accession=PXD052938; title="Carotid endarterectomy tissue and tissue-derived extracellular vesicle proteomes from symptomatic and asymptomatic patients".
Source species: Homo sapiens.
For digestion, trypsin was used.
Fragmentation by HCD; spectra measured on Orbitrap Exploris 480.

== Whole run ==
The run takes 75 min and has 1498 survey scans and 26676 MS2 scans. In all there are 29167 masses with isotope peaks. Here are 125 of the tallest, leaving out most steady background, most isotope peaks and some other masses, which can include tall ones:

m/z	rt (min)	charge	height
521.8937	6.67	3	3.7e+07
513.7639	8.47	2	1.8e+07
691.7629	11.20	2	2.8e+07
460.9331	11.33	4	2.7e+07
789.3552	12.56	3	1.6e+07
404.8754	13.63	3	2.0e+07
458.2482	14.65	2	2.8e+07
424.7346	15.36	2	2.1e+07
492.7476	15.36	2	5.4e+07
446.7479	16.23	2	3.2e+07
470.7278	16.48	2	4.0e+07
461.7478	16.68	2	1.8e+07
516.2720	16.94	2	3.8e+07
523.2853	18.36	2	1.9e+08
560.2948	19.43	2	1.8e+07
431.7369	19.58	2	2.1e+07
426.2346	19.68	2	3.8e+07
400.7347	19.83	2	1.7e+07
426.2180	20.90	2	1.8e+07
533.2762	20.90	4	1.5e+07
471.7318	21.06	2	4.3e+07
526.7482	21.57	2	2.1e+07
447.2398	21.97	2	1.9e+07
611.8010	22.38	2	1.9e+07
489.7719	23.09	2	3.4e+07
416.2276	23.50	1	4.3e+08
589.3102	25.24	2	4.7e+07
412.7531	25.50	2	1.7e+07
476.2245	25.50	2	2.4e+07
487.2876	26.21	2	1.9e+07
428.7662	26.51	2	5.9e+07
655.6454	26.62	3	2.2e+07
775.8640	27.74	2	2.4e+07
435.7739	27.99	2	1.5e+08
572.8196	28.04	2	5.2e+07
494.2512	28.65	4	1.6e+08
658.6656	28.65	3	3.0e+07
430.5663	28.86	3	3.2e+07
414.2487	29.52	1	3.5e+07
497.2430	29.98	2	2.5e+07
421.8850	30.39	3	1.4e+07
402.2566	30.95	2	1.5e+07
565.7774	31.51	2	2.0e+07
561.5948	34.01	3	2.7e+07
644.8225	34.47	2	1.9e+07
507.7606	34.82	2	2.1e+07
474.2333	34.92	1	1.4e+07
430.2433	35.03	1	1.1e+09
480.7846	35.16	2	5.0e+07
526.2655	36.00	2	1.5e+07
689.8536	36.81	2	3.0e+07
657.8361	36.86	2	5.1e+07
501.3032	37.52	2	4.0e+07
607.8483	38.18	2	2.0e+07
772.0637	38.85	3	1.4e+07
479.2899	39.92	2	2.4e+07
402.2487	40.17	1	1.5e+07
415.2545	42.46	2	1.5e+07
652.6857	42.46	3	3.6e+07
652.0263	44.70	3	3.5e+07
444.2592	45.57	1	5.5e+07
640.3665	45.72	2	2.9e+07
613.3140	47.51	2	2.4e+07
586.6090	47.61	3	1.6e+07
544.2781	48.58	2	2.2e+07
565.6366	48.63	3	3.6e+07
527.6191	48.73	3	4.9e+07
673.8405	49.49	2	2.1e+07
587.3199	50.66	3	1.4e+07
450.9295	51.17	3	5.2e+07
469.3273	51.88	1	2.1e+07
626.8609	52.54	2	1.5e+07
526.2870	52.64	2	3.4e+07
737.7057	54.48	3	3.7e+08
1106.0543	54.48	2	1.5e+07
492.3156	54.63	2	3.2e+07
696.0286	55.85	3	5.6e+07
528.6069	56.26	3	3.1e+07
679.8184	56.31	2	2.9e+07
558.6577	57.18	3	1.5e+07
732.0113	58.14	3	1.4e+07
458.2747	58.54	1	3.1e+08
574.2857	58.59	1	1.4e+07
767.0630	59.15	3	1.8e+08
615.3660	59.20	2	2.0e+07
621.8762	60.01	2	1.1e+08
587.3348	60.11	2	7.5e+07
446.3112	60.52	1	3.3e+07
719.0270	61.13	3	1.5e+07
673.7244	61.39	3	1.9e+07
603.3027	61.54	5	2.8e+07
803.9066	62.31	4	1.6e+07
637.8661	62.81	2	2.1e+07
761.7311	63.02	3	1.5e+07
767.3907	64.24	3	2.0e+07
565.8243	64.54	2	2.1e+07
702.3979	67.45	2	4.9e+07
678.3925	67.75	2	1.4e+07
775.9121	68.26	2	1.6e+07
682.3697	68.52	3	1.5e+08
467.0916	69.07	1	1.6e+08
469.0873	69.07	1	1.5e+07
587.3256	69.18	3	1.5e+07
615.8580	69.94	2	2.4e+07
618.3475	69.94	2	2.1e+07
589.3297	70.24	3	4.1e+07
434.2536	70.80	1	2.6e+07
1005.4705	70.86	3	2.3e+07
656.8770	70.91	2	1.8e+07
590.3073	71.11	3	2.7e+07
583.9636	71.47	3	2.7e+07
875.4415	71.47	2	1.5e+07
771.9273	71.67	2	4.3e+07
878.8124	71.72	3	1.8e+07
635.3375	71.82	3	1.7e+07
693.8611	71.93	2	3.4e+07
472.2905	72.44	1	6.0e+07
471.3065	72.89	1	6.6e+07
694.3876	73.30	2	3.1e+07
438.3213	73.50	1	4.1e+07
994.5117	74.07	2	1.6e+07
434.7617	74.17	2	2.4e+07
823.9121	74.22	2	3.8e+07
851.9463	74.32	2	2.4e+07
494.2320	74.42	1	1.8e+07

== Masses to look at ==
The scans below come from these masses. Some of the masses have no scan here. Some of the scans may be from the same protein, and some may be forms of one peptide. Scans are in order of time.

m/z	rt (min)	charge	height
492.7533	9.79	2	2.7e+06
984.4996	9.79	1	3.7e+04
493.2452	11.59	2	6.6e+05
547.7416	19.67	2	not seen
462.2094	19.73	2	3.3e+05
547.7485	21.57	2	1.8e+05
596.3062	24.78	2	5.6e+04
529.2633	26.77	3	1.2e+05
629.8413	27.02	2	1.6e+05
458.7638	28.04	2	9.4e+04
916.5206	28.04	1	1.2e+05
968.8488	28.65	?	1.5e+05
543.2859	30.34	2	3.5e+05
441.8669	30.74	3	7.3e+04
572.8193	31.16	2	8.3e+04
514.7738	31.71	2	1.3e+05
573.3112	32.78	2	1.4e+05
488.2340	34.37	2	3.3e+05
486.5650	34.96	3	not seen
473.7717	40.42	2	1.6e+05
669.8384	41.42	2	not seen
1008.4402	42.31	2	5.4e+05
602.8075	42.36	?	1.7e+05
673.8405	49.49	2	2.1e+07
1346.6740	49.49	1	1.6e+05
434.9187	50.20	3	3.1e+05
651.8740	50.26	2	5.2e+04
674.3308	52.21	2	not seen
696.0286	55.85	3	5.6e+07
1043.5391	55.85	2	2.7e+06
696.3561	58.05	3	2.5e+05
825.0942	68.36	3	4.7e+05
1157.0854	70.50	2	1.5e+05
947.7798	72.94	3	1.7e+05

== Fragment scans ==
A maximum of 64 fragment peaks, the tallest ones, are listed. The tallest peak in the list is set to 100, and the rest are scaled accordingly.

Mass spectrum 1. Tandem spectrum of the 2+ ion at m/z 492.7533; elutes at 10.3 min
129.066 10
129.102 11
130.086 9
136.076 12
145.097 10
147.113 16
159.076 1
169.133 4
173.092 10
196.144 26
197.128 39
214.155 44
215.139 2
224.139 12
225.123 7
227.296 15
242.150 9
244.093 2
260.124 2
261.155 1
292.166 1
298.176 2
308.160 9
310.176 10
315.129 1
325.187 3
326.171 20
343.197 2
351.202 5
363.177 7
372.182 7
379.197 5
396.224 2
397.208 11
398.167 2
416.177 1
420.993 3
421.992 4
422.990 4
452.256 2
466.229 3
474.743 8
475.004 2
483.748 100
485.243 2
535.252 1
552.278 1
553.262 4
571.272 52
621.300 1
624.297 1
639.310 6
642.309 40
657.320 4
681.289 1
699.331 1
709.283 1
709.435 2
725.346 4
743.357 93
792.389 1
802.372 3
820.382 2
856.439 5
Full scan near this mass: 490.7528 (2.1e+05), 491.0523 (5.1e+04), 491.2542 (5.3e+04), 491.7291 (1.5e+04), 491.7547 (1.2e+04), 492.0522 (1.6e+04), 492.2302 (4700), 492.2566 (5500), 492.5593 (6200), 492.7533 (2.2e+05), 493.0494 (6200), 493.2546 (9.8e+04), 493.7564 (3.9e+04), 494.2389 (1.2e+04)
Assignment: QITASSSYK
Confidence in the match: 99%
Other possibilities: none close
Source protein: Lactadherin (MFGE8, Q08431)
Explained peaks: 147.113 is y1; 310.176 is y2; 397.208 is y3; 571.272 is y5; 642.309 is y6; 743.357 is y7; 372.182 is y7²⁺; 856.439 is y8; 242.150 is b2; 343.197 is b3; 129.102 is y1-H2O; 130.086 is y1-NH3; 292.166 is y2-H2O; 379.197 is y3-H2O; 466.229 is y4-H2O; 553.262 is y5-H2O; 624.297 is y6-H2O; 725.346 is y7-H2O; 363.177 is y7-H2O²⁺; 224.139 is b2-H2O; 225.123 is b2-NH3; 325.187 is b3-H2O; 326.171 is b3-NH3; 396.224 is b4-H2O; 657.320 is b7-H2O; 820.382 is b8-H2O; 214.155 is a2; 483.748 is p-H2O²⁺; 145.097 is int(TA-CO); 159.076 is int(AS); 173.092 is int(TA); 197.128 is int(IT-H2O); 215.139 is int(IT); 260.124 is int(TAS); 136.076 is immonium Y

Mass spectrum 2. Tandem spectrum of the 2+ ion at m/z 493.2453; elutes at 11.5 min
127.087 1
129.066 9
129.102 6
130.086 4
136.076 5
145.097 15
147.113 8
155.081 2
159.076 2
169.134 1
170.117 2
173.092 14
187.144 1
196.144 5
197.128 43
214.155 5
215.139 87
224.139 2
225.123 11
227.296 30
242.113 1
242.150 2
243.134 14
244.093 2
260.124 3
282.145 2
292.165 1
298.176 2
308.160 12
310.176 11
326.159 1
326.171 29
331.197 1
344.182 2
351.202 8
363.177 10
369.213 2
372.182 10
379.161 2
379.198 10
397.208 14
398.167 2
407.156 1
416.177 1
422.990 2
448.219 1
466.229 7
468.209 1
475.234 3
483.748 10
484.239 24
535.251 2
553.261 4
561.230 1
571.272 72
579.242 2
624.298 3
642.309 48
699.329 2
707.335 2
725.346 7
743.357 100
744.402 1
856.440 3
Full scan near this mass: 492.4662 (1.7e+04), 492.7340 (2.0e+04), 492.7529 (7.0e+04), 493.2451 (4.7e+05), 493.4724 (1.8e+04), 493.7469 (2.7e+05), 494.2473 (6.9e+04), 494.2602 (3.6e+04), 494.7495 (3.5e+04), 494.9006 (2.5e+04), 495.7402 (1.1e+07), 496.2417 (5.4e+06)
Relative to scan 1, the neutral mass is about 0.98 Da heavier. The peaks in common include scan 1's y1, y2, y3, y5, y6, y7, y7²⁺ and y8. Moved by the same mass: scan 1's b2 to 243.134, b3 to 344.182.
Assignment: Q[Deamidated]ITASSSYK
Confidence in the match: 99%
Other possibilities: none close
Source protein: Lactadherin (MFGE8, Q08431)
Explained peaks: 147.113 is y1; 310.176 is y2; 397.208 is y3; 484.239 is y4; 571.272 is y5; 642.309 is y6; 743.357 is y7; 372.182 is y7²⁺; 856.440 is y8; 243.134 is b2; 344.182 is b3; 129.102 is y1-H2O; 130.086 is y1-NH3; 292.165 is y2-H2O; 379.198 is y3-H2O; 466.229 is y4-H2O; 553.261 is y5-H2O; 624.298 is y6-H2O; 725.346 is y7-H2O; 363.177 is y7-H2O²⁺; 225.123 is b2-H2O; 326.171 is b3-H2O; 215.139 is a2; 145.097 is int(TA-CO); 155.081 is int(TA-H2O); 159.076 is int(AS); 173.092 is int(TA); 242.113 is int(TAS-H2O); 260.124 is int(TAS); 136.076 is immonium Y

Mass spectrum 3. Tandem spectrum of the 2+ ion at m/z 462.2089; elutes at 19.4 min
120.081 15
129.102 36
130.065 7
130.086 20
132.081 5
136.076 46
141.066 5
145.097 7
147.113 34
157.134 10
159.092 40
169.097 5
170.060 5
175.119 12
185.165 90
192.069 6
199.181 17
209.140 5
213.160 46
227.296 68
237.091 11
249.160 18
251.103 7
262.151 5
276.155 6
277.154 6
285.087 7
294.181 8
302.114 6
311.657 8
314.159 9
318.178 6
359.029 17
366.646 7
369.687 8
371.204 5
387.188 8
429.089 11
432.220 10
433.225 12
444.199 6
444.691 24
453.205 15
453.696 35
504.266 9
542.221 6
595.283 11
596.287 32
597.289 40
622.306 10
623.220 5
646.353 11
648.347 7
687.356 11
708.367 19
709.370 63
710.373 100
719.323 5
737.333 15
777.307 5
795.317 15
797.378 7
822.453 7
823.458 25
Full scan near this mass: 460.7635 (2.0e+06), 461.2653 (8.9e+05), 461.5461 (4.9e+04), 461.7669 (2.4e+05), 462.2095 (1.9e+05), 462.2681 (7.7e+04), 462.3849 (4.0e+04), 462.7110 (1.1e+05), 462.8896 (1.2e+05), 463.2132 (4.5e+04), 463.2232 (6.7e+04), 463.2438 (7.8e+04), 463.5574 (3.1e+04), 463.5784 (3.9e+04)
Assignment: WDNHSHK
Confidence in the match: 55%
Other possibilities: none close
Source protein: Lactadherin (MFGE8, Q08431), if the peptide is right
Explained peaks: 147.113 is y1; 371.204 is y3; 622.306 is y5; 311.657 is y5²⁺; 737.333 is y6; 302.114 is b2; 777.307 is b6; 129.102 is y1-H2O; 130.086 is y1-NH3; 719.323 is y6-H2O; 623.220 is b5-NH3; 453.205 is p-H2O²⁺; 453.696 is p-NH3²⁺; 159.092 is immonium W

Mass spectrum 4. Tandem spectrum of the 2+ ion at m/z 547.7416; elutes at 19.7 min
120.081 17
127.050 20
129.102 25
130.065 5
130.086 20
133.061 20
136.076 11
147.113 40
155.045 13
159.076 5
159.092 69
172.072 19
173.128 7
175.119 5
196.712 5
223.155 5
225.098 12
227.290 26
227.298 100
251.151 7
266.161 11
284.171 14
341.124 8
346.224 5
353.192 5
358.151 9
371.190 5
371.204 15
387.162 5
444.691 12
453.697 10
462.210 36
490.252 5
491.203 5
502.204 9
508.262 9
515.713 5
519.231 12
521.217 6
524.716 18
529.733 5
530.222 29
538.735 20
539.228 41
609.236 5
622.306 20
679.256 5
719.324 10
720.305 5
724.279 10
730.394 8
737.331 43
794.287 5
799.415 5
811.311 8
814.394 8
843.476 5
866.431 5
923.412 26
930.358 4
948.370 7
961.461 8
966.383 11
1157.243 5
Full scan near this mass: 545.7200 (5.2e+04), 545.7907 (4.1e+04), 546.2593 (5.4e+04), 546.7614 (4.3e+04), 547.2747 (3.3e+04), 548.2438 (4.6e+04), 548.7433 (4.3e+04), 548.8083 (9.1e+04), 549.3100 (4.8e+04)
Assignment: GNWDNHSHK
Confidence in the match: 99%
Other possibilities: none close
Source protein: Lactadherin (MFGE8, Q08431)
Explained peaks: 147.113 is y1; 284.171 is y2; 371.204 is y3; 508.262 is y4; 622.306 is y5; 737.331 is y6; 923.412 is y7; 462.210 is y7²⁺; 519.231 is y8²⁺; 172.072 is b2; 358.151 is b3; 724.279 is b6; 811.311 is b7; 948.370 is b8; 129.102 is y1-H2O; 130.086 is y1-NH3; 266.161 is y2-H2O; 353.192 is y3-H2O; 490.252 is y4-H2O; 719.324 is y6-H2O; 720.305 is y6-NH3; 453.697 is y7-NH3²⁺; 155.045 is b2-NH3; 341.124 is b3-NH3; 794.287 is b7-NH3; 930.358 is b8-H2O; 538.735 is p-H2O²⁺; 539.228 is p-NH3²⁺; 225.098 is int(HS); 159.092 is immonium W

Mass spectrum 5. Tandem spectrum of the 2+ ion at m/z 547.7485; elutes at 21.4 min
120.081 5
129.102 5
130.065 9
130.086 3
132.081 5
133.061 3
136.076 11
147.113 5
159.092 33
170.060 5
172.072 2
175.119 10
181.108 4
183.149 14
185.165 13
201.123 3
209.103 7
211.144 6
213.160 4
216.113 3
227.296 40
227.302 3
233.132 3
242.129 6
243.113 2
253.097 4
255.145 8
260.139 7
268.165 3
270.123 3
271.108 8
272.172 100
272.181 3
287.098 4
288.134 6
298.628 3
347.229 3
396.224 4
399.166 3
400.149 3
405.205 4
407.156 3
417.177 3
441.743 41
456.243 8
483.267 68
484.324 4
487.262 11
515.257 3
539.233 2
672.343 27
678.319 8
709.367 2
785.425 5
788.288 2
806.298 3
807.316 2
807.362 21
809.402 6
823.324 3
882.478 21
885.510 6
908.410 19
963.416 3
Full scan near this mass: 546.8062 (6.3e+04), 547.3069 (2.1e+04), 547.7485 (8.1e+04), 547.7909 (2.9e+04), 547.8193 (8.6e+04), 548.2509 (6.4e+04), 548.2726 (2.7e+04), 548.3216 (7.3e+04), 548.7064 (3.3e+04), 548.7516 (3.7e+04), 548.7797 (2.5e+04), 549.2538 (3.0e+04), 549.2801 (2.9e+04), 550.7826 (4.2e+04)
Assignment: WTEYQDPR
Confidence in the match: 99%
Other possibilities: none close
Source protein: Lactadherin (MFGE8, Q08431)
Explained peaks: 175.119 is y1; 272.172 is y2; 515.257 is y4; 678.319 is y5; 807.362 is y6; 908.410 is y7; 288.134 is b2; 417.177 is b3; 823.324 is b6; 255.145 is y2-NH3; 270.123 is b2-H2O; 399.166 is b3-H2O; 806.298 is b6-NH3; 260.139 is a2; 539.233 is p-NH3²⁺; 407.156 is int(YQD); 136.076 is immonium Y; 159.092 is immonium W

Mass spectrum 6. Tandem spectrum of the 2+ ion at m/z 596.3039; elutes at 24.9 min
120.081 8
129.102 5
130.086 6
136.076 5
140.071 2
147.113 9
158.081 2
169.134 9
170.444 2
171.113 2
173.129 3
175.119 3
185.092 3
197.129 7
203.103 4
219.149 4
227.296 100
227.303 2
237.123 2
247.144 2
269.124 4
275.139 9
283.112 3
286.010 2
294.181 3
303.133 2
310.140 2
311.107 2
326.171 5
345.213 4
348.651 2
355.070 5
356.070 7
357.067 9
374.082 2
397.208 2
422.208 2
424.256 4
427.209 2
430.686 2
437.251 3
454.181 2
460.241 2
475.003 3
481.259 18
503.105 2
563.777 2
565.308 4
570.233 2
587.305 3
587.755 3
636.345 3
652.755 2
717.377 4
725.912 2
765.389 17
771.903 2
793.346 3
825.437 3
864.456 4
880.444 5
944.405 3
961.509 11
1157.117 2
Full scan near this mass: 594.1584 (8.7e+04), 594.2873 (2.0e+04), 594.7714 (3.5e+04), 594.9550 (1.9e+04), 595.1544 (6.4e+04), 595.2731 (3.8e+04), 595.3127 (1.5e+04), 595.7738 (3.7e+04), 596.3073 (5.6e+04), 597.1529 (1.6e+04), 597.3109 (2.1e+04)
Assignment: ETPVEAQYVR
Confidence in the match: 99%
Other possibilities: none close
Source protein: Lactadherin (MFGE8, Q08431)
Explained peaks: 175.119 is y1; 437.251 is y3; 565.308 is y4; 636.345 is y5; 765.389 is y6; 864.456 is y7; 961.509 is y8; 481.259 is y8²⁺; 310.140 is b3-H2O; 203.103 is a2; 326.171 is int(PVE); 397.208 is int(PVEA); 136.076 is immonium Y

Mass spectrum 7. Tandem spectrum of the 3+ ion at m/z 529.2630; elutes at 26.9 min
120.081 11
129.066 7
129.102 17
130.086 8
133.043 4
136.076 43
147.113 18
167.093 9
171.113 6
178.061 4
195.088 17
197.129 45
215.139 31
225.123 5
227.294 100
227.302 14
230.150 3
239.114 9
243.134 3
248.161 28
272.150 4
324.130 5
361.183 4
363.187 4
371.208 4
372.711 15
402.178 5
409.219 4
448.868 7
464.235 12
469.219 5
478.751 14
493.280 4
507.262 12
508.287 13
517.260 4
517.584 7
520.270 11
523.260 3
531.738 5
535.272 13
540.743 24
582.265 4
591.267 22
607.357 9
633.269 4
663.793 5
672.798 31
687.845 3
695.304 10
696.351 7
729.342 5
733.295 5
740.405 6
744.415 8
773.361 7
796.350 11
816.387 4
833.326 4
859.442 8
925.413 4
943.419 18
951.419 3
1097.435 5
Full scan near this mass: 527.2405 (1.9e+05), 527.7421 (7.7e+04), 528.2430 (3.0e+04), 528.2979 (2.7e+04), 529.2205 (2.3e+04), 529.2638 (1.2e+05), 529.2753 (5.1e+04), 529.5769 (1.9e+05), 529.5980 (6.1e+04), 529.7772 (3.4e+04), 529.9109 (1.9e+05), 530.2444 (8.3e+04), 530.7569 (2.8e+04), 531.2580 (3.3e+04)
Assignment: GHEFDFIHDVNKK
Confidence in the match: 80%
Other possibilities: none close
Source protein: Lactadherin (MFGE8, Q08431), if the peptide is right
Explained peaks: 147.113 is y1; 740.405 is y6; 696.351 is y11²⁺; 195.088 is b2; 324.130 is b3; 733.295 is b6; 129.102 is y1-H2O; 130.086 is y1-NH3; 167.093 is a2; 523.260 is p-H2O³⁺; 120.081 is immonium F

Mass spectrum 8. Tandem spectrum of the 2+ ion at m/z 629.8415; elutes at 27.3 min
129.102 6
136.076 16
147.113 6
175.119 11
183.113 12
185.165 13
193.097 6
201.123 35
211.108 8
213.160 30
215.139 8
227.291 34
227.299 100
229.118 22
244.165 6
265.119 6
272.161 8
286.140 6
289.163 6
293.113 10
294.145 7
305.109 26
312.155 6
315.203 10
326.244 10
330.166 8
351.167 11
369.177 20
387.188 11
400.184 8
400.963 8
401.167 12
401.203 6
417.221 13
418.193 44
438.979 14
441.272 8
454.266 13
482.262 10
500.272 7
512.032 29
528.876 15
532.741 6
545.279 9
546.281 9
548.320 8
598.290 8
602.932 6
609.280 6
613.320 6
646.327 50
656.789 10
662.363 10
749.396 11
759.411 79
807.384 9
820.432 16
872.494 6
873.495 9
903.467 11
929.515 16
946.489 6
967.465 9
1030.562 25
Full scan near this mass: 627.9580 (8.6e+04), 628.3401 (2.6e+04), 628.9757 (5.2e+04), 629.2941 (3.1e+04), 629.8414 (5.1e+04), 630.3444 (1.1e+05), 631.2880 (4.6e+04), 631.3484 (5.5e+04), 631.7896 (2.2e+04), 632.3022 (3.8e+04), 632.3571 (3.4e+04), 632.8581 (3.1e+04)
Assignment: EVTGIITQGARN
Confidence in the match: 99%
Other possibilities: none close
Source protein: Lactadherin (MFGE8, Q08431)
Explained peaks: 289.163 is y2; 417.221 is y4; 545.279 is y5; 646.327 is y6; 759.411 is y7; 872.494 is y8; 929.515 is y9; 1030.562 is y10; 229.118 is b2; 330.166 is b3; 387.188 is b4; 500.272 is b5; 211.108 is b2-H2O; 312.155 is b3-H2O; 369.177 is b4-H2O; 482.262 is b5-H2O; 201.123 is a2; 272.161 is int(TGI)

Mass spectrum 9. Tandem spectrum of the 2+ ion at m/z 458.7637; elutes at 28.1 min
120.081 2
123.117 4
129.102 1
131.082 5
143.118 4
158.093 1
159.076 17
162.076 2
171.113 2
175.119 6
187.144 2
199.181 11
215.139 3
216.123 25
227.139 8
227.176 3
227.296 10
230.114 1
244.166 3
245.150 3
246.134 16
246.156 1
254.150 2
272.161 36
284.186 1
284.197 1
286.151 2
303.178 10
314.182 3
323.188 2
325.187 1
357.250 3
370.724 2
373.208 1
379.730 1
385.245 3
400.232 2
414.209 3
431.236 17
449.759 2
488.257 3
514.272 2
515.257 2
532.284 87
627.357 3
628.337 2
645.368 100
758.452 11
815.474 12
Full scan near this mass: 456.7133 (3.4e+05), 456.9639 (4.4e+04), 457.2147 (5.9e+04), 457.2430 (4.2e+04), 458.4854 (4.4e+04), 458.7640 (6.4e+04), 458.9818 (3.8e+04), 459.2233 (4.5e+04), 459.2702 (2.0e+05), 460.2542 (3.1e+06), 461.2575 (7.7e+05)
Assignment: TGIITQGAR
Confidence in the match: 99%
Other possibilities: none close
Source protein: Lactadherin (MFGE8, Q08431)
Explained peaks: 175.119 is y1; 246.156 is y2; 303.178 is y3; 431.236 is y4; 216.123 is y4²⁺; 532.284 is y5; 645.368 is y6; 323.188 is y6²⁺; 758.452 is y7; 379.730 is y7²⁺; 815.474 is y8; 159.076 is b2; 272.161 is b3; 385.245 is b4; 158.093 is y1-NH3; 286.151 is y3-NH3; 414.209 is y4-NH3; 514.272 is y5-H2O; 515.257 is y5-NH3; 627.357 is y6-H2O; 628.337 is y6-NH3; 314.182 is y6-H2O²⁺; 370.724 is y7-H2O²⁺; 254.150 is b3-H2O; 131.082 is a2; 244.166 is a3; 357.250 is a4; 449.759 is p-H2O²⁺; 143.118 is int(GI-CO); 171.113 is int(GI); 187.144 is int(IT-CO); 199.181 is int(II-CO); 215.139 is int(IT); 227.176 is int(II); 230.114 is int(TQ); 284.197 is int(GII)

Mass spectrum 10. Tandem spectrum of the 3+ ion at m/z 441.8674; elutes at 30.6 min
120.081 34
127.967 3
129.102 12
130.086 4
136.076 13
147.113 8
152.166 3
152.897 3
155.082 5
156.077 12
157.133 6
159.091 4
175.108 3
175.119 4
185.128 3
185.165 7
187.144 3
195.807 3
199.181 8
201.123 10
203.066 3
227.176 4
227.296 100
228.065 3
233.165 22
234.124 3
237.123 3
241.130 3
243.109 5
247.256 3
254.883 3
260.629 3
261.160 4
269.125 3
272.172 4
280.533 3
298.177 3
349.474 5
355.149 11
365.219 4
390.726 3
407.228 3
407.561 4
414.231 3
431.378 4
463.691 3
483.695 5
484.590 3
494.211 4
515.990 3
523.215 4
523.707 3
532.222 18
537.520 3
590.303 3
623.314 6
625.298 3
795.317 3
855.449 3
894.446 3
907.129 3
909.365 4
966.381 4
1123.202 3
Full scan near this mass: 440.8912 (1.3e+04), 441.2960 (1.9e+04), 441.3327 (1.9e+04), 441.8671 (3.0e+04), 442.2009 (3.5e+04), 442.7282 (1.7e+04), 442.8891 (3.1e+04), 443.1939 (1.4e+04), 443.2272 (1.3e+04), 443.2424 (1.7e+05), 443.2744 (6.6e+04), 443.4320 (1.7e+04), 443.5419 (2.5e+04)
Assignment: IFPGNWDNHSH
Confidence in the match: 99%
Other possibilities: none close
Source protein: Lactadherin (MFGE8, Q08431)
Explained peaks: 156.077 is y1; 243.109 is y2; 494.211 is y4; 795.317 is y6; 909.365 is y7; 966.381 is y8; 483.695 is y8²⁺; 532.222 is y9²⁺; 355.149 is y9³⁺; 261.160 is b2; 523.215 is y9-H2O²⁺; 523.707 is y9-NH3²⁺; 233.165 is a2; 269.125 is int(PGN); 120.081 is immonium F; 159.091 is immonium W

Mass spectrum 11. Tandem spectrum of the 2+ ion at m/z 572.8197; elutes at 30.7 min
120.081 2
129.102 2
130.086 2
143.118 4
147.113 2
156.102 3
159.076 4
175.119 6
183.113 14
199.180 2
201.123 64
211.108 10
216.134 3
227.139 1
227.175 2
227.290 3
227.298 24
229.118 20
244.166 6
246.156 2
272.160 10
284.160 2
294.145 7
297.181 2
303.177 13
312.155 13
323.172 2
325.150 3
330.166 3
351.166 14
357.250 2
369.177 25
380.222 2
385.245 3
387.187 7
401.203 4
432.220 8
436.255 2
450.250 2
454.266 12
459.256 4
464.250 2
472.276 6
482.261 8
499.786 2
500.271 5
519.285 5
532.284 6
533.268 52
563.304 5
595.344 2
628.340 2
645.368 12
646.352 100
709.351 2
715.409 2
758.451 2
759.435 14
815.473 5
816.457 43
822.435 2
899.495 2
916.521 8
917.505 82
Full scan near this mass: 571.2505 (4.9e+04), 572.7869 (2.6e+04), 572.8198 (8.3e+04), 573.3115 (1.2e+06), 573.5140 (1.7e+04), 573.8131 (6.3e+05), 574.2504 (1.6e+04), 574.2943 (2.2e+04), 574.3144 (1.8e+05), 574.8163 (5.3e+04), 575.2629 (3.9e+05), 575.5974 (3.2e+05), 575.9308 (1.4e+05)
Compared with scan 8, this peptide measures about 114.04 Da lighter. Shared peaks include scan 8's b2, b3, b4 and b5. Shifted by that mass: that scan's y2 to 175.119 (y1 here), y4 to 303.177 (y3 here), y6 to 532.284 (y5 here), y7 to 645.368 (y6 here), y8 to 758.451 (y7 here).
Assignment: EVTGIITQGAR
Confidence in the match: 99%
Other possibilities: none close
Source protein: Lactadherin (MFGE8, Q08431)
Explained peaks: 175.119 is y1; 246.156 is y2; 303.177 is y3; 532.284 is y5; 645.368 is y6; 758.451 is y7; 815.473 is y8; 916.521 is y9; 229.118 is b2; 330.166 is b3; 387.187 is b4; 500.271 is b5; 628.340 is y6-NH3; 450.250 is y9-NH3²⁺; 499.786 is y10-NH3²⁺; 211.108 is b2-H2O; 312.155 is b3-H2O; 369.177 is b4-H2O; 482.261 is b5-H2O; 595.344 is b6-H2O; 201.123 is a2; 472.276 is a5; 272.160 is int(TGI); 385.245 is int(TGII)

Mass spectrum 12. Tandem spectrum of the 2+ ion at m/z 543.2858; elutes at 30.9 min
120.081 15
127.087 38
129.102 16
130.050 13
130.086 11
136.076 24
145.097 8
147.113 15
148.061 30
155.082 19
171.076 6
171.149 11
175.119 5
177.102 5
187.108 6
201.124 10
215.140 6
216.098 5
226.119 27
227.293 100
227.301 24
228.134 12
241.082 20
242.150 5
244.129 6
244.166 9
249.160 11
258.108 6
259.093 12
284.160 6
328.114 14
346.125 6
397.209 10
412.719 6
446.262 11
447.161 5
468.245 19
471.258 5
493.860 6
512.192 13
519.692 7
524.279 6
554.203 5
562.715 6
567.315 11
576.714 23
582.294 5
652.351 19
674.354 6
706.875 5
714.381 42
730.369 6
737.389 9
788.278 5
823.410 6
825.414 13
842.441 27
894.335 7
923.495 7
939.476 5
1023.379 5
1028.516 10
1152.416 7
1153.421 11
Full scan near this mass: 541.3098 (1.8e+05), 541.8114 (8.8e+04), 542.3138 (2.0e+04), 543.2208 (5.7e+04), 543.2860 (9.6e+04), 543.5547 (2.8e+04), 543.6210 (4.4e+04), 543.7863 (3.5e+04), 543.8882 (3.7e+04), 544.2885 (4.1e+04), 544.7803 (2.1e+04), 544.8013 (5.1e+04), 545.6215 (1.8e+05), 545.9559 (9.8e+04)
Assignment: GSVQFVASYK
Confidence in the match: 99%
Other possibilities: none close
Source protein: Lactadherin (MFGE8, Q08431)
Explained peaks: 147.113 is y1; 397.209 is y3; 468.245 is y4; 567.315 is y5; 284.160 is y5²⁺; 714.381 is y6; 842.441 is y7; 471.258 is y8²⁺; 244.129 is b3; 129.102 is y1-H2O; 130.086 is y1-NH3; 825.414 is y7-NH3; 412.719 is y7-H2O²⁺; 923.495 is y8-H2O; 226.119 is b3-H2O; 120.081 is immonium F; 136.076 is immonium Y

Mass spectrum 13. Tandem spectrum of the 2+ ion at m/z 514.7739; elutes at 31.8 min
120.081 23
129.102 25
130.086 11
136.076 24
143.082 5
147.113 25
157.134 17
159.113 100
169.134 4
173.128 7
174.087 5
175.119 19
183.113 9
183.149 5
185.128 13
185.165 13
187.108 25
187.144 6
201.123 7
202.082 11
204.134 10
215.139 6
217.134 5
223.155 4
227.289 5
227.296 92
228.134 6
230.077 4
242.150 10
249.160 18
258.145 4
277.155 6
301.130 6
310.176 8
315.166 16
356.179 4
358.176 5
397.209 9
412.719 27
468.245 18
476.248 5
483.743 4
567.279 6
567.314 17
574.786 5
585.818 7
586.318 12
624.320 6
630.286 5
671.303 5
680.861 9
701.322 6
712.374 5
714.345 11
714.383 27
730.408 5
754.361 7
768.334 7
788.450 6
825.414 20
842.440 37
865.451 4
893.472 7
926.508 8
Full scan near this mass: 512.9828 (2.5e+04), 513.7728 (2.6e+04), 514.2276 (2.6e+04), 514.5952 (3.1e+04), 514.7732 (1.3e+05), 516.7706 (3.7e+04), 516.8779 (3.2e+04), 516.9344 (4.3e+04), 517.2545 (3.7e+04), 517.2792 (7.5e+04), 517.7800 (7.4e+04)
Against scan 12, this peptide measures about 57.02 Da lighter. The peaks in common include that scan's y1, y3, y4, y5, y6 and y7. Shifted by that mass: scan 12's b3 to 187.108 (b2 here).
Assignment: SVQFVASYK
Confidence in the match: 99%
Other possibilities: none close
Source protein: Lactadherin (MFGE8, Q08431)
Explained peaks: 147.113 is y1; 310.176 is y2; 397.209 is y3; 468.245 is y4; 567.314 is y5; 714.383 is y6; 842.440 is y7; 187.108 is b2; 315.166 is b3; 129.102 is y1-H2O; 130.086 is y1-NH3; 825.414 is y7-NH3; 412.719 is y7-H2O²⁺; 159.113 is a2; 228.134 is int(VQ); 258.145 is int(VAS); 120.081 is immonium F; 136.076 is immonium Y

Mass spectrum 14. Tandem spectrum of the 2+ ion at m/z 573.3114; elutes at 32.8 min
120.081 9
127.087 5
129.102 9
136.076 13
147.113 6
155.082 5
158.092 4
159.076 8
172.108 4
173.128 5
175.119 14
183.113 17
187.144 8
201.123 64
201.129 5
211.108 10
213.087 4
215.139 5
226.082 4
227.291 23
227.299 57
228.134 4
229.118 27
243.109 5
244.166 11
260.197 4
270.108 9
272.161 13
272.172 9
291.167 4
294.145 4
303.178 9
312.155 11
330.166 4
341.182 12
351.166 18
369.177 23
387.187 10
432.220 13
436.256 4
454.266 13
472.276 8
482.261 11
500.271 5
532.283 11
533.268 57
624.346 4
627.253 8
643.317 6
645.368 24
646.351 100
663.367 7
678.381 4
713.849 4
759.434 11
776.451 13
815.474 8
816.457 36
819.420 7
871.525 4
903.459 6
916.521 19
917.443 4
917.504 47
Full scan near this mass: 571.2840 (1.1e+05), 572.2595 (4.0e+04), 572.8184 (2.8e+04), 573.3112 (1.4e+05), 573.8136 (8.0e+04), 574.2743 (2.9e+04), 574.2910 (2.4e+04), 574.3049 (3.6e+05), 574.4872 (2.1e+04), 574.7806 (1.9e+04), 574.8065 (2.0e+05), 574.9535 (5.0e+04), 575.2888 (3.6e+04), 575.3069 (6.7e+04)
Compared with scan 11, the neutral mass is about 0.98 Da heavier. The peaks in common include that scan's b2, b3, b4, b5, y1 and y3. Shifted by that mass: that scan's y5 to 533.268, y6 to 646.351, y7 to 759.434, y8 to 816.457, y9 to 917.504.
Assignment: EVTGIITQ[Deamidated]GAR
Confidence in the match: 99%
Other possibilities: none close
Source protein: Lactadherin (MFGE8, Q08431)
Explained peaks: 175.119 is y1; 303.178 is y3; 432.220 is y4; 533.268 is y5; 646.351 is y6; 759.434 is y7; 816.457 is y8; 917.504 is y9; 229.118 is b2; 330.166 is b3; 387.187 is b4; 500.271 is b5; 158.092 is y1-NH3; 211.108 is b2-H2O; 312.155 is b3-H2O; 369.177 is b4-H2O; 482.261 is b5-H2O; 201.123 is a2; 472.276 is a5; 159.076 is int(TG); 187.144 is int(IT-CO); 215.139 is int(IT); 272.161 is int(TGI)

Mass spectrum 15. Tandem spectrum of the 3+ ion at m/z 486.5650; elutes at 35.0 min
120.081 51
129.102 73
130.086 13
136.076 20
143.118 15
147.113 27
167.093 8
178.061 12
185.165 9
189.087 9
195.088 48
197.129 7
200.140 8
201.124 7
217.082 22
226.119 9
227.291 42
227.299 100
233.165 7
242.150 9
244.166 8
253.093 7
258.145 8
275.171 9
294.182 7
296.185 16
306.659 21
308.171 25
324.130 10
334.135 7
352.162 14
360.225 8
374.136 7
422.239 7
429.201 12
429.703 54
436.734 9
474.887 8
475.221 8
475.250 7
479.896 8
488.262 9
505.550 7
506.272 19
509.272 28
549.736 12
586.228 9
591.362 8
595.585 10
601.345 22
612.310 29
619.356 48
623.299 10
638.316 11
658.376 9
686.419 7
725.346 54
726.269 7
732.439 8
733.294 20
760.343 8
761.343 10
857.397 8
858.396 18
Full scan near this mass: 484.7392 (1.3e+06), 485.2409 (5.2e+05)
Assignment: GHEFDFIHDVNK
Confidence in the match: 99%
Other possibilities: none close
Source protein: Lactadherin (MFGE8, Q08431)
Explained peaks: 147.113 is y1; 360.225 is y3; 475.250 is y4; 612.310 is y5; 306.659 is y5²⁺; 436.734 is y7²⁺; 195.088 is b2; 324.130 is b3; 586.228 is b5; 733.294 is b6; 549.736 is b9²⁺; 129.102 is y1-H2O; 130.086 is y1-NH3; 623.299 is y10-H2O²⁺; 167.093 is a2; 352.162 is int(HDV); 120.081 is immonium F

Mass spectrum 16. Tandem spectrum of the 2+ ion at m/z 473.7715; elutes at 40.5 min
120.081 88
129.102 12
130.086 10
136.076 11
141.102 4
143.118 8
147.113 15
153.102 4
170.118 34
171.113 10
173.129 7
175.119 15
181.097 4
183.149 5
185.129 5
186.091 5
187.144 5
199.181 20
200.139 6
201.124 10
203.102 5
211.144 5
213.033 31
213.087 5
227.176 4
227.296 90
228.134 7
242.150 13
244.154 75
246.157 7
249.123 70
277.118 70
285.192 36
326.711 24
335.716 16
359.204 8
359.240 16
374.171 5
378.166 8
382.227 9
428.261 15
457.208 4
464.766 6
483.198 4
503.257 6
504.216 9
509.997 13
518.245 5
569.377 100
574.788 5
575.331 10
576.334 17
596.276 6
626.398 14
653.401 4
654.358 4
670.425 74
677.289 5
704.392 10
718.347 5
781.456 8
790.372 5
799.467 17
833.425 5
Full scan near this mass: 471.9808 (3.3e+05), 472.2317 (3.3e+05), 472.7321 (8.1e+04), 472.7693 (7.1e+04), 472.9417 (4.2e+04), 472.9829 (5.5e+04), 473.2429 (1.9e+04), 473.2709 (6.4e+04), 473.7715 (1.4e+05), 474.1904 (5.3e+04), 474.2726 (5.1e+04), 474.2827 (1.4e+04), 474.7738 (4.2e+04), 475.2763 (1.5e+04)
Assignment: FETPILAR
Confidence in the match: 99%
Other possibilities: none close
Source protein: Lactadherin (MFGE8, Q08431)
Explained peaks: 175.119 is y1; 246.157 is y2; 359.240 is y3; 569.377 is y5; 285.192 is y5²⁺; 670.425 is y6; 335.716 is y6²⁺; 799.467 is y7; 277.118 is b2; 378.166 is b3; 653.401 is y6-NH3; 326.711 is y6-H2O²⁺; 781.456 is y7-H2O; 457.208 is b4-H2O; 249.123 is a2; 464.766 is p-H2O²⁺; 183.149 is int(PI-CO); 185.129 is int(LA); 199.181 is int(IL-CO); 211.144 is int(PI); 227.176 is int(IL); 120.081 is immonium F

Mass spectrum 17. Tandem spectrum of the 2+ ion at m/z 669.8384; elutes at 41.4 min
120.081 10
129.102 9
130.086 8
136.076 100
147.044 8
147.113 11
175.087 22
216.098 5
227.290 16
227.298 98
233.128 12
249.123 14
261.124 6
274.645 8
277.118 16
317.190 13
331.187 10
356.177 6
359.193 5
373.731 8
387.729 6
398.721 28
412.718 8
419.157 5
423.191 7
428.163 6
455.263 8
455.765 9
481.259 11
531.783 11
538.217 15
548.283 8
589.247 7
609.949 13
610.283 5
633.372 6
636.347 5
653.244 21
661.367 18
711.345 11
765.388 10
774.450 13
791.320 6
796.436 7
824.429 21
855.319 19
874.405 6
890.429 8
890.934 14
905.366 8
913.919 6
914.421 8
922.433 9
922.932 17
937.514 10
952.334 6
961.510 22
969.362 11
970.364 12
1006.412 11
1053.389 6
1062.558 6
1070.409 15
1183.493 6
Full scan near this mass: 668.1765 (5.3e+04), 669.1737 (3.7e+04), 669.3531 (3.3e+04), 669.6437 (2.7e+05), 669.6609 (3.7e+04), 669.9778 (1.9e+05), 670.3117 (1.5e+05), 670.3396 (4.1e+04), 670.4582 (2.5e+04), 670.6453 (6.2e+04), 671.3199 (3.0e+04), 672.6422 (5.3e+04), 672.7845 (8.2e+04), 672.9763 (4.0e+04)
Compared with scan 6, this peptide measures about 147.07 Da heavier. Shared peaks include that scan's y5, y6, y8 and y8²⁺.
Assignment: FETPVEAQYVR
Confidence in the match: 65%
Other possibilities: none close
Source protein: Lactadherin (MFGE8, Q08431), if the peptide is right
Explained peaks: 636.347 is y5; 765.388 is y6; 961.510 is y8; 481.259 is y8²⁺; 1062.558 is y9; 531.783 is y9²⁺; 277.118 is b2; 548.283 is y4-NH3; 249.123 is a2; 120.081 is immonium F; 136.076 is immonium Y

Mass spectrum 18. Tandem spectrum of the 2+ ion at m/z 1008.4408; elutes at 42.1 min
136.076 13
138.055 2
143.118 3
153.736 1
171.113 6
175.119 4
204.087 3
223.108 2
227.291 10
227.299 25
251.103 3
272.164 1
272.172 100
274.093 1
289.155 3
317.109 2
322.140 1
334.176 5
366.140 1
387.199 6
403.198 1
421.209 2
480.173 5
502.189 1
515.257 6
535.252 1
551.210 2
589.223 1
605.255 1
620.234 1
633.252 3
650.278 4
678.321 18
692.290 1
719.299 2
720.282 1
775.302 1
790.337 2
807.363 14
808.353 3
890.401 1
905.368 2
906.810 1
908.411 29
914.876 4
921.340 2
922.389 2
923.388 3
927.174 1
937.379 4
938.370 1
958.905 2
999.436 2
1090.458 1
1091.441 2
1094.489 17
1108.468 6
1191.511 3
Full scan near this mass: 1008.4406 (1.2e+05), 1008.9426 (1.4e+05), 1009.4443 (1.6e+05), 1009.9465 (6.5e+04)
Against scan 5, the neutral mass is about 921.38 Da heavier. Recurring here: that scan's y1, y2, y4, y5, y6 and y7.
Assignment: VAYSNDSANWTEYQDPR
Confidence in the match: 99%
Other possibilities: none close
Source protein: Lactadherin (MFGE8, Q08431)
Explained peaks: 175.119 is y1; 272.172 is y2; 387.199 is y3; 515.257 is y4; 678.321 is y5; 807.363 is y6; 908.411 is y7; 1094.489 is y8; 923.388 is y15²⁺; 958.905 is y16²⁺; 171.113 is b2; 334.176 is b3; 421.209 is b4; 535.252 is b5; 650.278 is b6; 808.353 is b8; 922.389 is b9; 1108.468 is b10; 890.401 is y7-H2O; 914.876 is y15-NH3²⁺; 403.198 is b4-H2O; 633.252 is b6-NH3; 719.299 is b7-H2O; 720.282 is b7-NH3; 790.337 is b8-H2O; 905.368 is b9-NH3; 1090.458 is b10-H2O; 1091.441 is b10-NH3; 1191.511 is b11-H2O; 143.118 is a2; 999.436 is p-H2O²⁺; 223.108 is int(YS-CO); 251.103 is int(YS); 317.109 is int(SND); 322.140 is int(AYS); 480.173 is int(YSND); 136.076 is immonium Y

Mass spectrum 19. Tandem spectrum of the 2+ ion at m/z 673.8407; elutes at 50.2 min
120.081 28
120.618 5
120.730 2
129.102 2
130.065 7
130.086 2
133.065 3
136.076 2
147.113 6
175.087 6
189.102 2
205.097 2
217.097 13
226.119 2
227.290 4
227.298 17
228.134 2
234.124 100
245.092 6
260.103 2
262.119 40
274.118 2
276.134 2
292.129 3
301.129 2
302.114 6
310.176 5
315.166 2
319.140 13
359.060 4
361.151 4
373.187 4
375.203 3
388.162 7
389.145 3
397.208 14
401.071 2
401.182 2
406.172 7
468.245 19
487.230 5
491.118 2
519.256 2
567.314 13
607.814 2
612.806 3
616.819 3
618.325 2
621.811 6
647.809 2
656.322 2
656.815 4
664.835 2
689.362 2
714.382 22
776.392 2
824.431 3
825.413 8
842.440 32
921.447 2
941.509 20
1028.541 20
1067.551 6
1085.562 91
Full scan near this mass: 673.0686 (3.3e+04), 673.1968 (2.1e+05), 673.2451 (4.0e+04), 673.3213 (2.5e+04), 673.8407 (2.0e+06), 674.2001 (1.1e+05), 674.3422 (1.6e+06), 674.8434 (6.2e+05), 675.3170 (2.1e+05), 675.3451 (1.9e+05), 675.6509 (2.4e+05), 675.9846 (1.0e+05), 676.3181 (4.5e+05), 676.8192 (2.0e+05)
Relative to scan 12, this peptide measures about 261.11 Da heavier. The peaks in common include that scan's y1, y3, y4, y5, y6 and y7.
Assignment: NFGSVQFVASYK
Confidence in the match: 99%
Other possibilities: none close
Source protein: Lactadherin (MFGE8, Q08431)
Explained peaks: 147.113 is y1; 310.176 is y2; 397.208 is y3; 468.245 is y4; 567.314 is y5; 714.382 is y6; 842.440 is y7; 941.509 is y8; 1028.541 is y9; 1085.562 is y10; 616.819 is y11²⁺; 262.119 is b2; 319.140 is b3; 406.172 is b4; 129.102 is y1-H2O; 130.086 is y1-NH3; 824.431 is y7-H2O; 825.413 is y7-NH3; 1067.551 is y10-H2O; 607.814 is y11-H2O²⁺; 245.092 is b2-NH3; 301.129 is b3-H2O; 302.114 is b3-NH3; 388.162 is b4-H2O; 389.145 is b4-NH3; 487.230 is b5-H2O; 234.124 is a2; 664.835 is p-H2O²⁺; 205.097 is int(FG); 228.134 is int(VQ); 274.118 is int(FGS-H2O); 276.134 is int(QF); 292.129 is int(FGS); 315.166 is int(SVQ); 375.203 is int(VQF); 120.081 is immonium F; 136.076 is immonium Y

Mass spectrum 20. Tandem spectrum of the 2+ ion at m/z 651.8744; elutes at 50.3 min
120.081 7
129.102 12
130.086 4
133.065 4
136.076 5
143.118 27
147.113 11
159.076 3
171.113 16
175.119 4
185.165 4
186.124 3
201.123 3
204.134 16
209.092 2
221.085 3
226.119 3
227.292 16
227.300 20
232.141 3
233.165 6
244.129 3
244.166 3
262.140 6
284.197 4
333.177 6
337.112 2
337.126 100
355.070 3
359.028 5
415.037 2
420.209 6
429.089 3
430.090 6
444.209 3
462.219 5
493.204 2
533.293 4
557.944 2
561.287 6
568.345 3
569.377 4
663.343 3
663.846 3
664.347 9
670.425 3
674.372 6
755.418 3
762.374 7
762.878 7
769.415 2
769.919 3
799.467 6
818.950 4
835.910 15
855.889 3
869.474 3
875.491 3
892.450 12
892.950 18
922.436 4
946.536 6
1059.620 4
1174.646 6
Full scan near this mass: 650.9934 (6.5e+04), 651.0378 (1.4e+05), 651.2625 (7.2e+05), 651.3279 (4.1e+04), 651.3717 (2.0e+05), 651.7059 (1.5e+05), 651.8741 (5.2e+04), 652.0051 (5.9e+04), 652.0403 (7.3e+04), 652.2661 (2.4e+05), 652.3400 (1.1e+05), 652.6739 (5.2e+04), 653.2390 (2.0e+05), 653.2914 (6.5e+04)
Relative to scan 16, the neutral mass is about 356.21 Da heavier. The peaks in common include that scan's y1, y5, y6 and y7.
Assignment: KN[Deamidated]LFETPILAR
Confidence in the match: 90%
Other possibilities: none close
Source protein: Lactadherin (MFGE8, Q08431)
Explained peaks: 175.119 is y1; 569.377 is y5; 670.425 is y6; 799.467 is y7; 946.536 is y8; 1059.620 is y9; 1174.646 is y10; 244.129 is b2; 226.119 is b2-H2O; 120.081 is immonium F

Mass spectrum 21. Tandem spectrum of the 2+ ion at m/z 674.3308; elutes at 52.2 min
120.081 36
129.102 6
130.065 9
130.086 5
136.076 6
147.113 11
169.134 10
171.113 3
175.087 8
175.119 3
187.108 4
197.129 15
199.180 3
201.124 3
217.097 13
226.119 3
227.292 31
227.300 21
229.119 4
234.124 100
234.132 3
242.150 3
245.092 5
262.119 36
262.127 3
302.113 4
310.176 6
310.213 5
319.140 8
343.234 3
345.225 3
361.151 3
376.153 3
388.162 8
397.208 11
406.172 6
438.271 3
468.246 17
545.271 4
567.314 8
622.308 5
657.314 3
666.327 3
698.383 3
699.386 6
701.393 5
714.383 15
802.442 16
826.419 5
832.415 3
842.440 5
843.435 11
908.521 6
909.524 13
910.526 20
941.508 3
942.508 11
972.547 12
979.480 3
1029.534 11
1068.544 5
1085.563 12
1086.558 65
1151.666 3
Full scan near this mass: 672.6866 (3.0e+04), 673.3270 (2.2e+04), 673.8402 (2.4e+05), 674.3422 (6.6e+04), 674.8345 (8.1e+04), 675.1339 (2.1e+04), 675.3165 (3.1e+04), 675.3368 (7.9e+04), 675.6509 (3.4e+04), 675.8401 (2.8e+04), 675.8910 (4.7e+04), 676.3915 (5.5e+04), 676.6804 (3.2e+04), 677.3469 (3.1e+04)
Relative to scan 19, the neutral mass is about 0.98 Da heavier. Recurring here: scan 19's b3, b4, y1, y2, y3, y4, y5 and y6. Moved by the same mass: scan 19's y9 to 1029.534.
Assignment: NFGSVQ[Deamidated]FVASYK
Confidence in the match: 95%
Other possibilities: none close
Source protein: Lactadherin (MFGE8, Q08431)
Explained peaks: 147.113 is y1; 310.176 is y2; 397.208 is y3; 468.246 is y4; 567.314 is y5; 714.383 is y6; 1029.534 is y9; 262.119 is b2; 319.140 is b3; 406.172 is b4; 129.102 is y1-H2O; 130.086 is y1-NH3; 1068.544 is y10-H2O; 245.092 is b2-NH3; 302.113 is b3-NH3; 388.162 is b4-H2O; 234.124 is a2; 171.113 is int(VA); 187.108 is int(SV); 201.124 is int(VQ[Deamidated]-CO); 229.119 is int(VQ[Deamidated]); 120.081 is immonium F; 136.076 is immonium Y

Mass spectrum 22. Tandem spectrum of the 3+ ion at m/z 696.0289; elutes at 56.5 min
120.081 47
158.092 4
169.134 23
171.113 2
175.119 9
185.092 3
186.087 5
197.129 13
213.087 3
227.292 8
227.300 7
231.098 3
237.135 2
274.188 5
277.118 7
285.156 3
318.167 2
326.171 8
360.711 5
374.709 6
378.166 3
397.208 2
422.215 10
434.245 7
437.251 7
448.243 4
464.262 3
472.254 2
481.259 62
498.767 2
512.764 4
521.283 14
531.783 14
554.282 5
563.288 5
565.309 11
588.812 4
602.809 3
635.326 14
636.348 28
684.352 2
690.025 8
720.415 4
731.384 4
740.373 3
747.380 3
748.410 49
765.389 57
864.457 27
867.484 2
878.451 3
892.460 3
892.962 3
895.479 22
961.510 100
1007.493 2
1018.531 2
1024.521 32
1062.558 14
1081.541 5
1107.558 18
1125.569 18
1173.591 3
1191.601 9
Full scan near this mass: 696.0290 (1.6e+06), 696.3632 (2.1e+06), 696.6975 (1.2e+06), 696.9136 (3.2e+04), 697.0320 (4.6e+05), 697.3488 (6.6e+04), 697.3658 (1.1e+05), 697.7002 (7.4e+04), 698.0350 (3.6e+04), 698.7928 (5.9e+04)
Relative to scan 6, the neutral mass is about 894.47 Da heavier. Recurring here: scan 6's y1, y3, y4, y5, y6, y7, y8 and y8²⁺.
Assignment: NAVHVNLFETPVEAQYVR
Confidence in the match: 99%
Other possibilities: none close
Source protein: Lactadherin (MFGE8, Q08431)
Explained peaks: 175.119 is y1; 274.188 is y2; 437.251 is y3; 565.309 is y4; 636.348 is y5; 765.389 is y6; 864.457 is y7; 961.510 is y8; 481.259 is y8²⁺; 1062.558 is y9; 531.783 is y9²⁺; 1191.601 is y10; 186.087 is b2; 285.156 is b3; 422.215 is b4; 521.283 is b5; 635.326 is b6; 318.167 is b6²⁺; 748.410 is b7; 374.709 is b7²⁺; 895.479 is b8; 448.243 is b8²⁺; 1024.521 is b9; 512.764 is b9²⁺; 1125.569 is b10; 563.288 is b10²⁺; 747.380 is y6-H2O; 472.254 is y8-H2O²⁺; 1173.591 is y10-H2O; 892.460 is y15-H2O²⁺; 731.384 is b7-NH3; 878.451 is b8-NH3; 1007.493 is b9-NH3; 1107.558 is b10-H2O; 554.282 is b10-H2O²⁺; 602.809 is b11-H2O²⁺; 158.092 is a2; 720.415 is a7; 867.484 is a8; 690.025 is p-H2O³⁺; 169.134 is int(PV-CO); 171.113 is int(AV); 197.129 is int(PV); 213.087 is int(ET-H2O); 231.098 is int(ET); 237.135 is int(VH); 277.118 is int(FE); 326.171 is int(PVE); 378.166 is int(FET); 397.208 is int(PVEA); 464.262 is int(HVNL); 120.081 is immonium F; 892.962 is y15-H2O²⁺ 13C

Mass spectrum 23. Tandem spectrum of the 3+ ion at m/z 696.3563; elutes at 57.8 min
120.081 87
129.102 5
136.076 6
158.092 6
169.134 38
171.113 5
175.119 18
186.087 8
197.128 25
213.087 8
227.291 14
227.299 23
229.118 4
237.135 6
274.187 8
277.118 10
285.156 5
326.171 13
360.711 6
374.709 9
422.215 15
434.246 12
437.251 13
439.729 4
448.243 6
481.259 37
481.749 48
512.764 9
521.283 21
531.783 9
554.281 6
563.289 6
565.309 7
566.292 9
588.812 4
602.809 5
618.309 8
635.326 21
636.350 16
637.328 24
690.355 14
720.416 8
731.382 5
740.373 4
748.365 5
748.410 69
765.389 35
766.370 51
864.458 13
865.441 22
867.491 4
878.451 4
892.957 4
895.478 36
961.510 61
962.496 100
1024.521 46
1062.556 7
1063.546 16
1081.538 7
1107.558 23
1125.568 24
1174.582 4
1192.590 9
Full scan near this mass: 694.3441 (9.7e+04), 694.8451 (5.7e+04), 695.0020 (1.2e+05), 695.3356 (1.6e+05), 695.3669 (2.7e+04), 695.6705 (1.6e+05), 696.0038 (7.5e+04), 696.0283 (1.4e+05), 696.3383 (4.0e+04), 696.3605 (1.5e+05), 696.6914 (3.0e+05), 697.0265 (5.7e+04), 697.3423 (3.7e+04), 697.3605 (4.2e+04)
Relative to scan 22, the neutral mass is about 0.98 Da heavier. The peaks in common include that scan's b8²⁺, b9, b9²⁺, b10, b10²⁺, y1, y2 and y3. Shifted by that mass: scan 22's y4 to 566.292, y5 to 637.328, y6 to 766.370, y7 to 865.441, y8 to 962.496.
Assignment: NAVHVNLFETPVEAQ[Deamidated]YVR
Confidence in the match: 95%
Other possibilities: none close
Source protein: Lactadherin (MFGE8, Q08431)
Explained peaks: 175.119 is y1; 274.187 is y2; 437.251 is y3; 566.292 is y4; 637.328 is y5; 766.370 is y6; 865.441 is y7; 962.496 is y8; 481.749 is y8²⁺; 1063.546 is y9; 1192.590 is y10; 186.087 is b2; 285.156 is b3; 422.215 is b4; 521.283 is b5; 635.326 is b6; 748.410 is b7; 374.709 is b7²⁺; 895.478 is b8; 448.243 is b8²⁺; 1024.521 is b9; 512.764 is b9²⁺; 1125.568 is b10; 563.289 is b10²⁺; 748.365 is y6-H2O; 1174.582 is y10-H2O; 892.957 is y15-H2O²⁺; 731.382 is b7-NH3; 878.451 is b8-NH3; 439.729 is b8-NH3²⁺; 1107.558 is b10-H2O; 554.281 is b10-H2O²⁺; 602.809 is b11-H2O²⁺; 158.092 is a2; 720.416 is a7; 690.355 is p-H2O³⁺; 169.134 is int(PV-CO); 171.113 is int(AV); 197.128 is int(PV); 229.118 is int(VE); 237.135 is int(VH); 277.118 is int(FE); 326.171 is int(PVE); 120.081 is immonium F; 136.076 is immonium Y

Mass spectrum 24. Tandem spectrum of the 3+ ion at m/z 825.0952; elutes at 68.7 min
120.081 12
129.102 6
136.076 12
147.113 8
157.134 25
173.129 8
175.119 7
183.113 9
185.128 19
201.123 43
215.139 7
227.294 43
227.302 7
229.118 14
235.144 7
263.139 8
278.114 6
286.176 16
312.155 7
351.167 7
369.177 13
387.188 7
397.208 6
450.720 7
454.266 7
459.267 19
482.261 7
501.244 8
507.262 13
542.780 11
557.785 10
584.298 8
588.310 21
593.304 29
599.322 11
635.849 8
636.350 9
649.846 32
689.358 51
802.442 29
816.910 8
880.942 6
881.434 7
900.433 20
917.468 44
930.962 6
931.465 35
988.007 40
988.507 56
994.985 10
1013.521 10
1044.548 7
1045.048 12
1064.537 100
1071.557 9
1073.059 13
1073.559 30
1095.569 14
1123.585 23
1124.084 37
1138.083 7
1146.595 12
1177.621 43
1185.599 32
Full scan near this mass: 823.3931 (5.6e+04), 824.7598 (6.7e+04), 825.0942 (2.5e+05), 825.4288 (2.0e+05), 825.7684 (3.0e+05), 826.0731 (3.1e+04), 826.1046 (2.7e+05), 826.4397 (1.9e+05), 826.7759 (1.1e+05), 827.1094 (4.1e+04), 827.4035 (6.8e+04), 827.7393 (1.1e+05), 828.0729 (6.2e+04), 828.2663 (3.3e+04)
Assignment: EVTGIITQGARN[Deamidated]FGSVQFVASYK
Confidence in the match: 30%
Other possibilities: EVTGIITQGARNFGSVQ[Deamidated]FVASYK, probability 15%; EVTGIITQ[Deamidated]GARNFGSVQFVASYK, probability 5%
Source protein: Lactadherin (MFGE8, Q08431), if the peptide is right
Explained peaks for the leading candidate: 147.113 is y1; 397.208 is y3; 930.962 is y17²⁺; 229.118 is b2; 387.188 is b4; 129.102 is y1-H2O; 312.155 is b3-H2O; 369.177 is b4-H2O; 482.261 is b5-H2O; 1073.559 is b21-H2O²⁺; 201.123 is a2; 120.081 is immonium F; 136.076 is immonium Y

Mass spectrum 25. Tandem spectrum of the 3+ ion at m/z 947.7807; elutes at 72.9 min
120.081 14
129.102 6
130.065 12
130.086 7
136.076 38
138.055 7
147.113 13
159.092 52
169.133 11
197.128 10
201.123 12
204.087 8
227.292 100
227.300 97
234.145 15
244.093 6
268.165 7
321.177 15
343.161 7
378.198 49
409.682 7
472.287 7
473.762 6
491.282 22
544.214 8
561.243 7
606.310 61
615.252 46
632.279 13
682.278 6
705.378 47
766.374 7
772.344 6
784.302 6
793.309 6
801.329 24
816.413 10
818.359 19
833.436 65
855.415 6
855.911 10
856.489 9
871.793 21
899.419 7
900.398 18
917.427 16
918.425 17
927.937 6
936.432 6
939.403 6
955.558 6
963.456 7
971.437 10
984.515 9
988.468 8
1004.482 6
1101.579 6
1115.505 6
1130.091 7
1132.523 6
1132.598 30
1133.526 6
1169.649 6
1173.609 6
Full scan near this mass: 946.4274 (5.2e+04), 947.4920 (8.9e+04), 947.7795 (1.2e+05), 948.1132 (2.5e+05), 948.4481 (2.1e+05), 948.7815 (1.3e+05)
Assignment: QGNFNAWVAGSYGNDQWLQVDLGSSK
Confidence in the match: 99%
Other possibilities: none close
Source protein: Lactadherin (MFGE8, Q08431)
Explained peaks: 147.113 is y1; 234.145 is y2; 321.177 is y3; 378.198 is y4; 491.282 is y5; 606.310 is y6; 705.378 is y7; 833.436 is y8; 473.762 is y9²⁺; 1132.598 is y10; 855.415 is y15²⁺; 561.243 is b5; 632.279 is b6; 818.359 is b7; 917.427 is b8; 988.468 is b9; 1132.523 is b11; 129.102 is y1-H2O; 130.086 is y1-NH3; 816.413 is y8-NH3; 918.425 is y17-H2O²⁺; 544.214 is b5-NH3; 615.252 is b6-NH3; 801.329 is b7-NH3; 899.419 is b8-H2O; 900.398 is b8-NH3; 971.437 is b9-NH3; 244.093 is int(DQ); 343.161 is int(QVD); 120.081 is immonium F; 136.076 is immonium Y; 159.092 is immonium W; 855.911 is y15²⁺ 13C; 1133.526 is b11 13C

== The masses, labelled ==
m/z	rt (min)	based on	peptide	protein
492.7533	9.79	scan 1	QITASSSYK	MFGE8
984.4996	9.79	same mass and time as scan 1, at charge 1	QITASSSYK	MFGE8
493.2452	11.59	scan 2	Q[Deamidated]ITASSSYK	MFGE8
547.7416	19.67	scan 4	GNWDNHSHK	MFGE8
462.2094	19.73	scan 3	WDNHSHK (uncertain)	MFGE8, if the peptide is right
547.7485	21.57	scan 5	WTEYQDPR	MFGE8
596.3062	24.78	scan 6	ETPVEAQYVR	MFGE8
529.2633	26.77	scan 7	GHEFDFIHDVNKK (uncertain)	MFGE8, if the peptide is right
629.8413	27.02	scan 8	EVTGIITQGARN	MFGE8
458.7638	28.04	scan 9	TGIITQGAR	MFGE8
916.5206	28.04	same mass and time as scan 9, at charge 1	TGIITQGAR	MFGE8
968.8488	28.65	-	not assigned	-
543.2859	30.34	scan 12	GSVQFVASYK	MFGE8
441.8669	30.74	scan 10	IFPGNWDNHSH	MFGE8
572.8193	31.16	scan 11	EVTGIITQGAR	MFGE8
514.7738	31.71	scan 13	SVQFVASYK	MFGE8
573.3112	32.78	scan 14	EVTGIITQ[Deamidated]GAR	MFGE8
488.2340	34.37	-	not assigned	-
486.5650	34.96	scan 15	GHEFDFIHDVNK	MFGE8
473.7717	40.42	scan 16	FETPILAR	MFGE8
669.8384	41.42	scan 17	FETPVEAQYVR (uncertain)	MFGE8, if the peptide is right
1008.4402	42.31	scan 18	VAYSNDSANWTEYQDPR	MFGE8
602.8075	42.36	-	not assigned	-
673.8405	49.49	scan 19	NFGSVQFVASYK	MFGE8
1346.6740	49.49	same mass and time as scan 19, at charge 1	NFGSVQFVASYK	MFGE8
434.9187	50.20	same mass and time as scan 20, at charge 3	KN[Deamidated]LFETPILAR	MFGE8
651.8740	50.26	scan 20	KN[Deamidated]LFETPILAR	MFGE8
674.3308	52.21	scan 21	NFGSVQ[Deamidated]FVASYK	MFGE8
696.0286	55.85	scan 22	NAVHVNLFETPVEAQYVR	MFGE8
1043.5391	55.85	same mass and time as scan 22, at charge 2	NAVHVNLFETPVEAQYVR	MFGE8
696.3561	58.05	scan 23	NAVHVNLFETPVEAQ[Deamidated]YVR	MFGE8
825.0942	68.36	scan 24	EVTGIITQGARN[Deamidated]FGSVQFVASYK (only a guess)	MFGE8, if the peptide is right
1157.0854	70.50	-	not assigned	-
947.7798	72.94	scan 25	QGNFNAWVAGSYGNDQWLQVDLGSSK	MFGE8

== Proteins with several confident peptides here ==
- Scans 1, 2, 4, 5, 6, 8, 9, 10, 11, 12, 13, 14, 15, 16, 18, 19, 20, 21, 22, 23 and 25: 17 peptides of Lactadherin (MFGE8, Q08431). These scans cover residues 166-177, 189-206, 245-253, 272-337 and 343-365 of its 387 residues. Scans 3, 7, 17 and 24 may belong here too.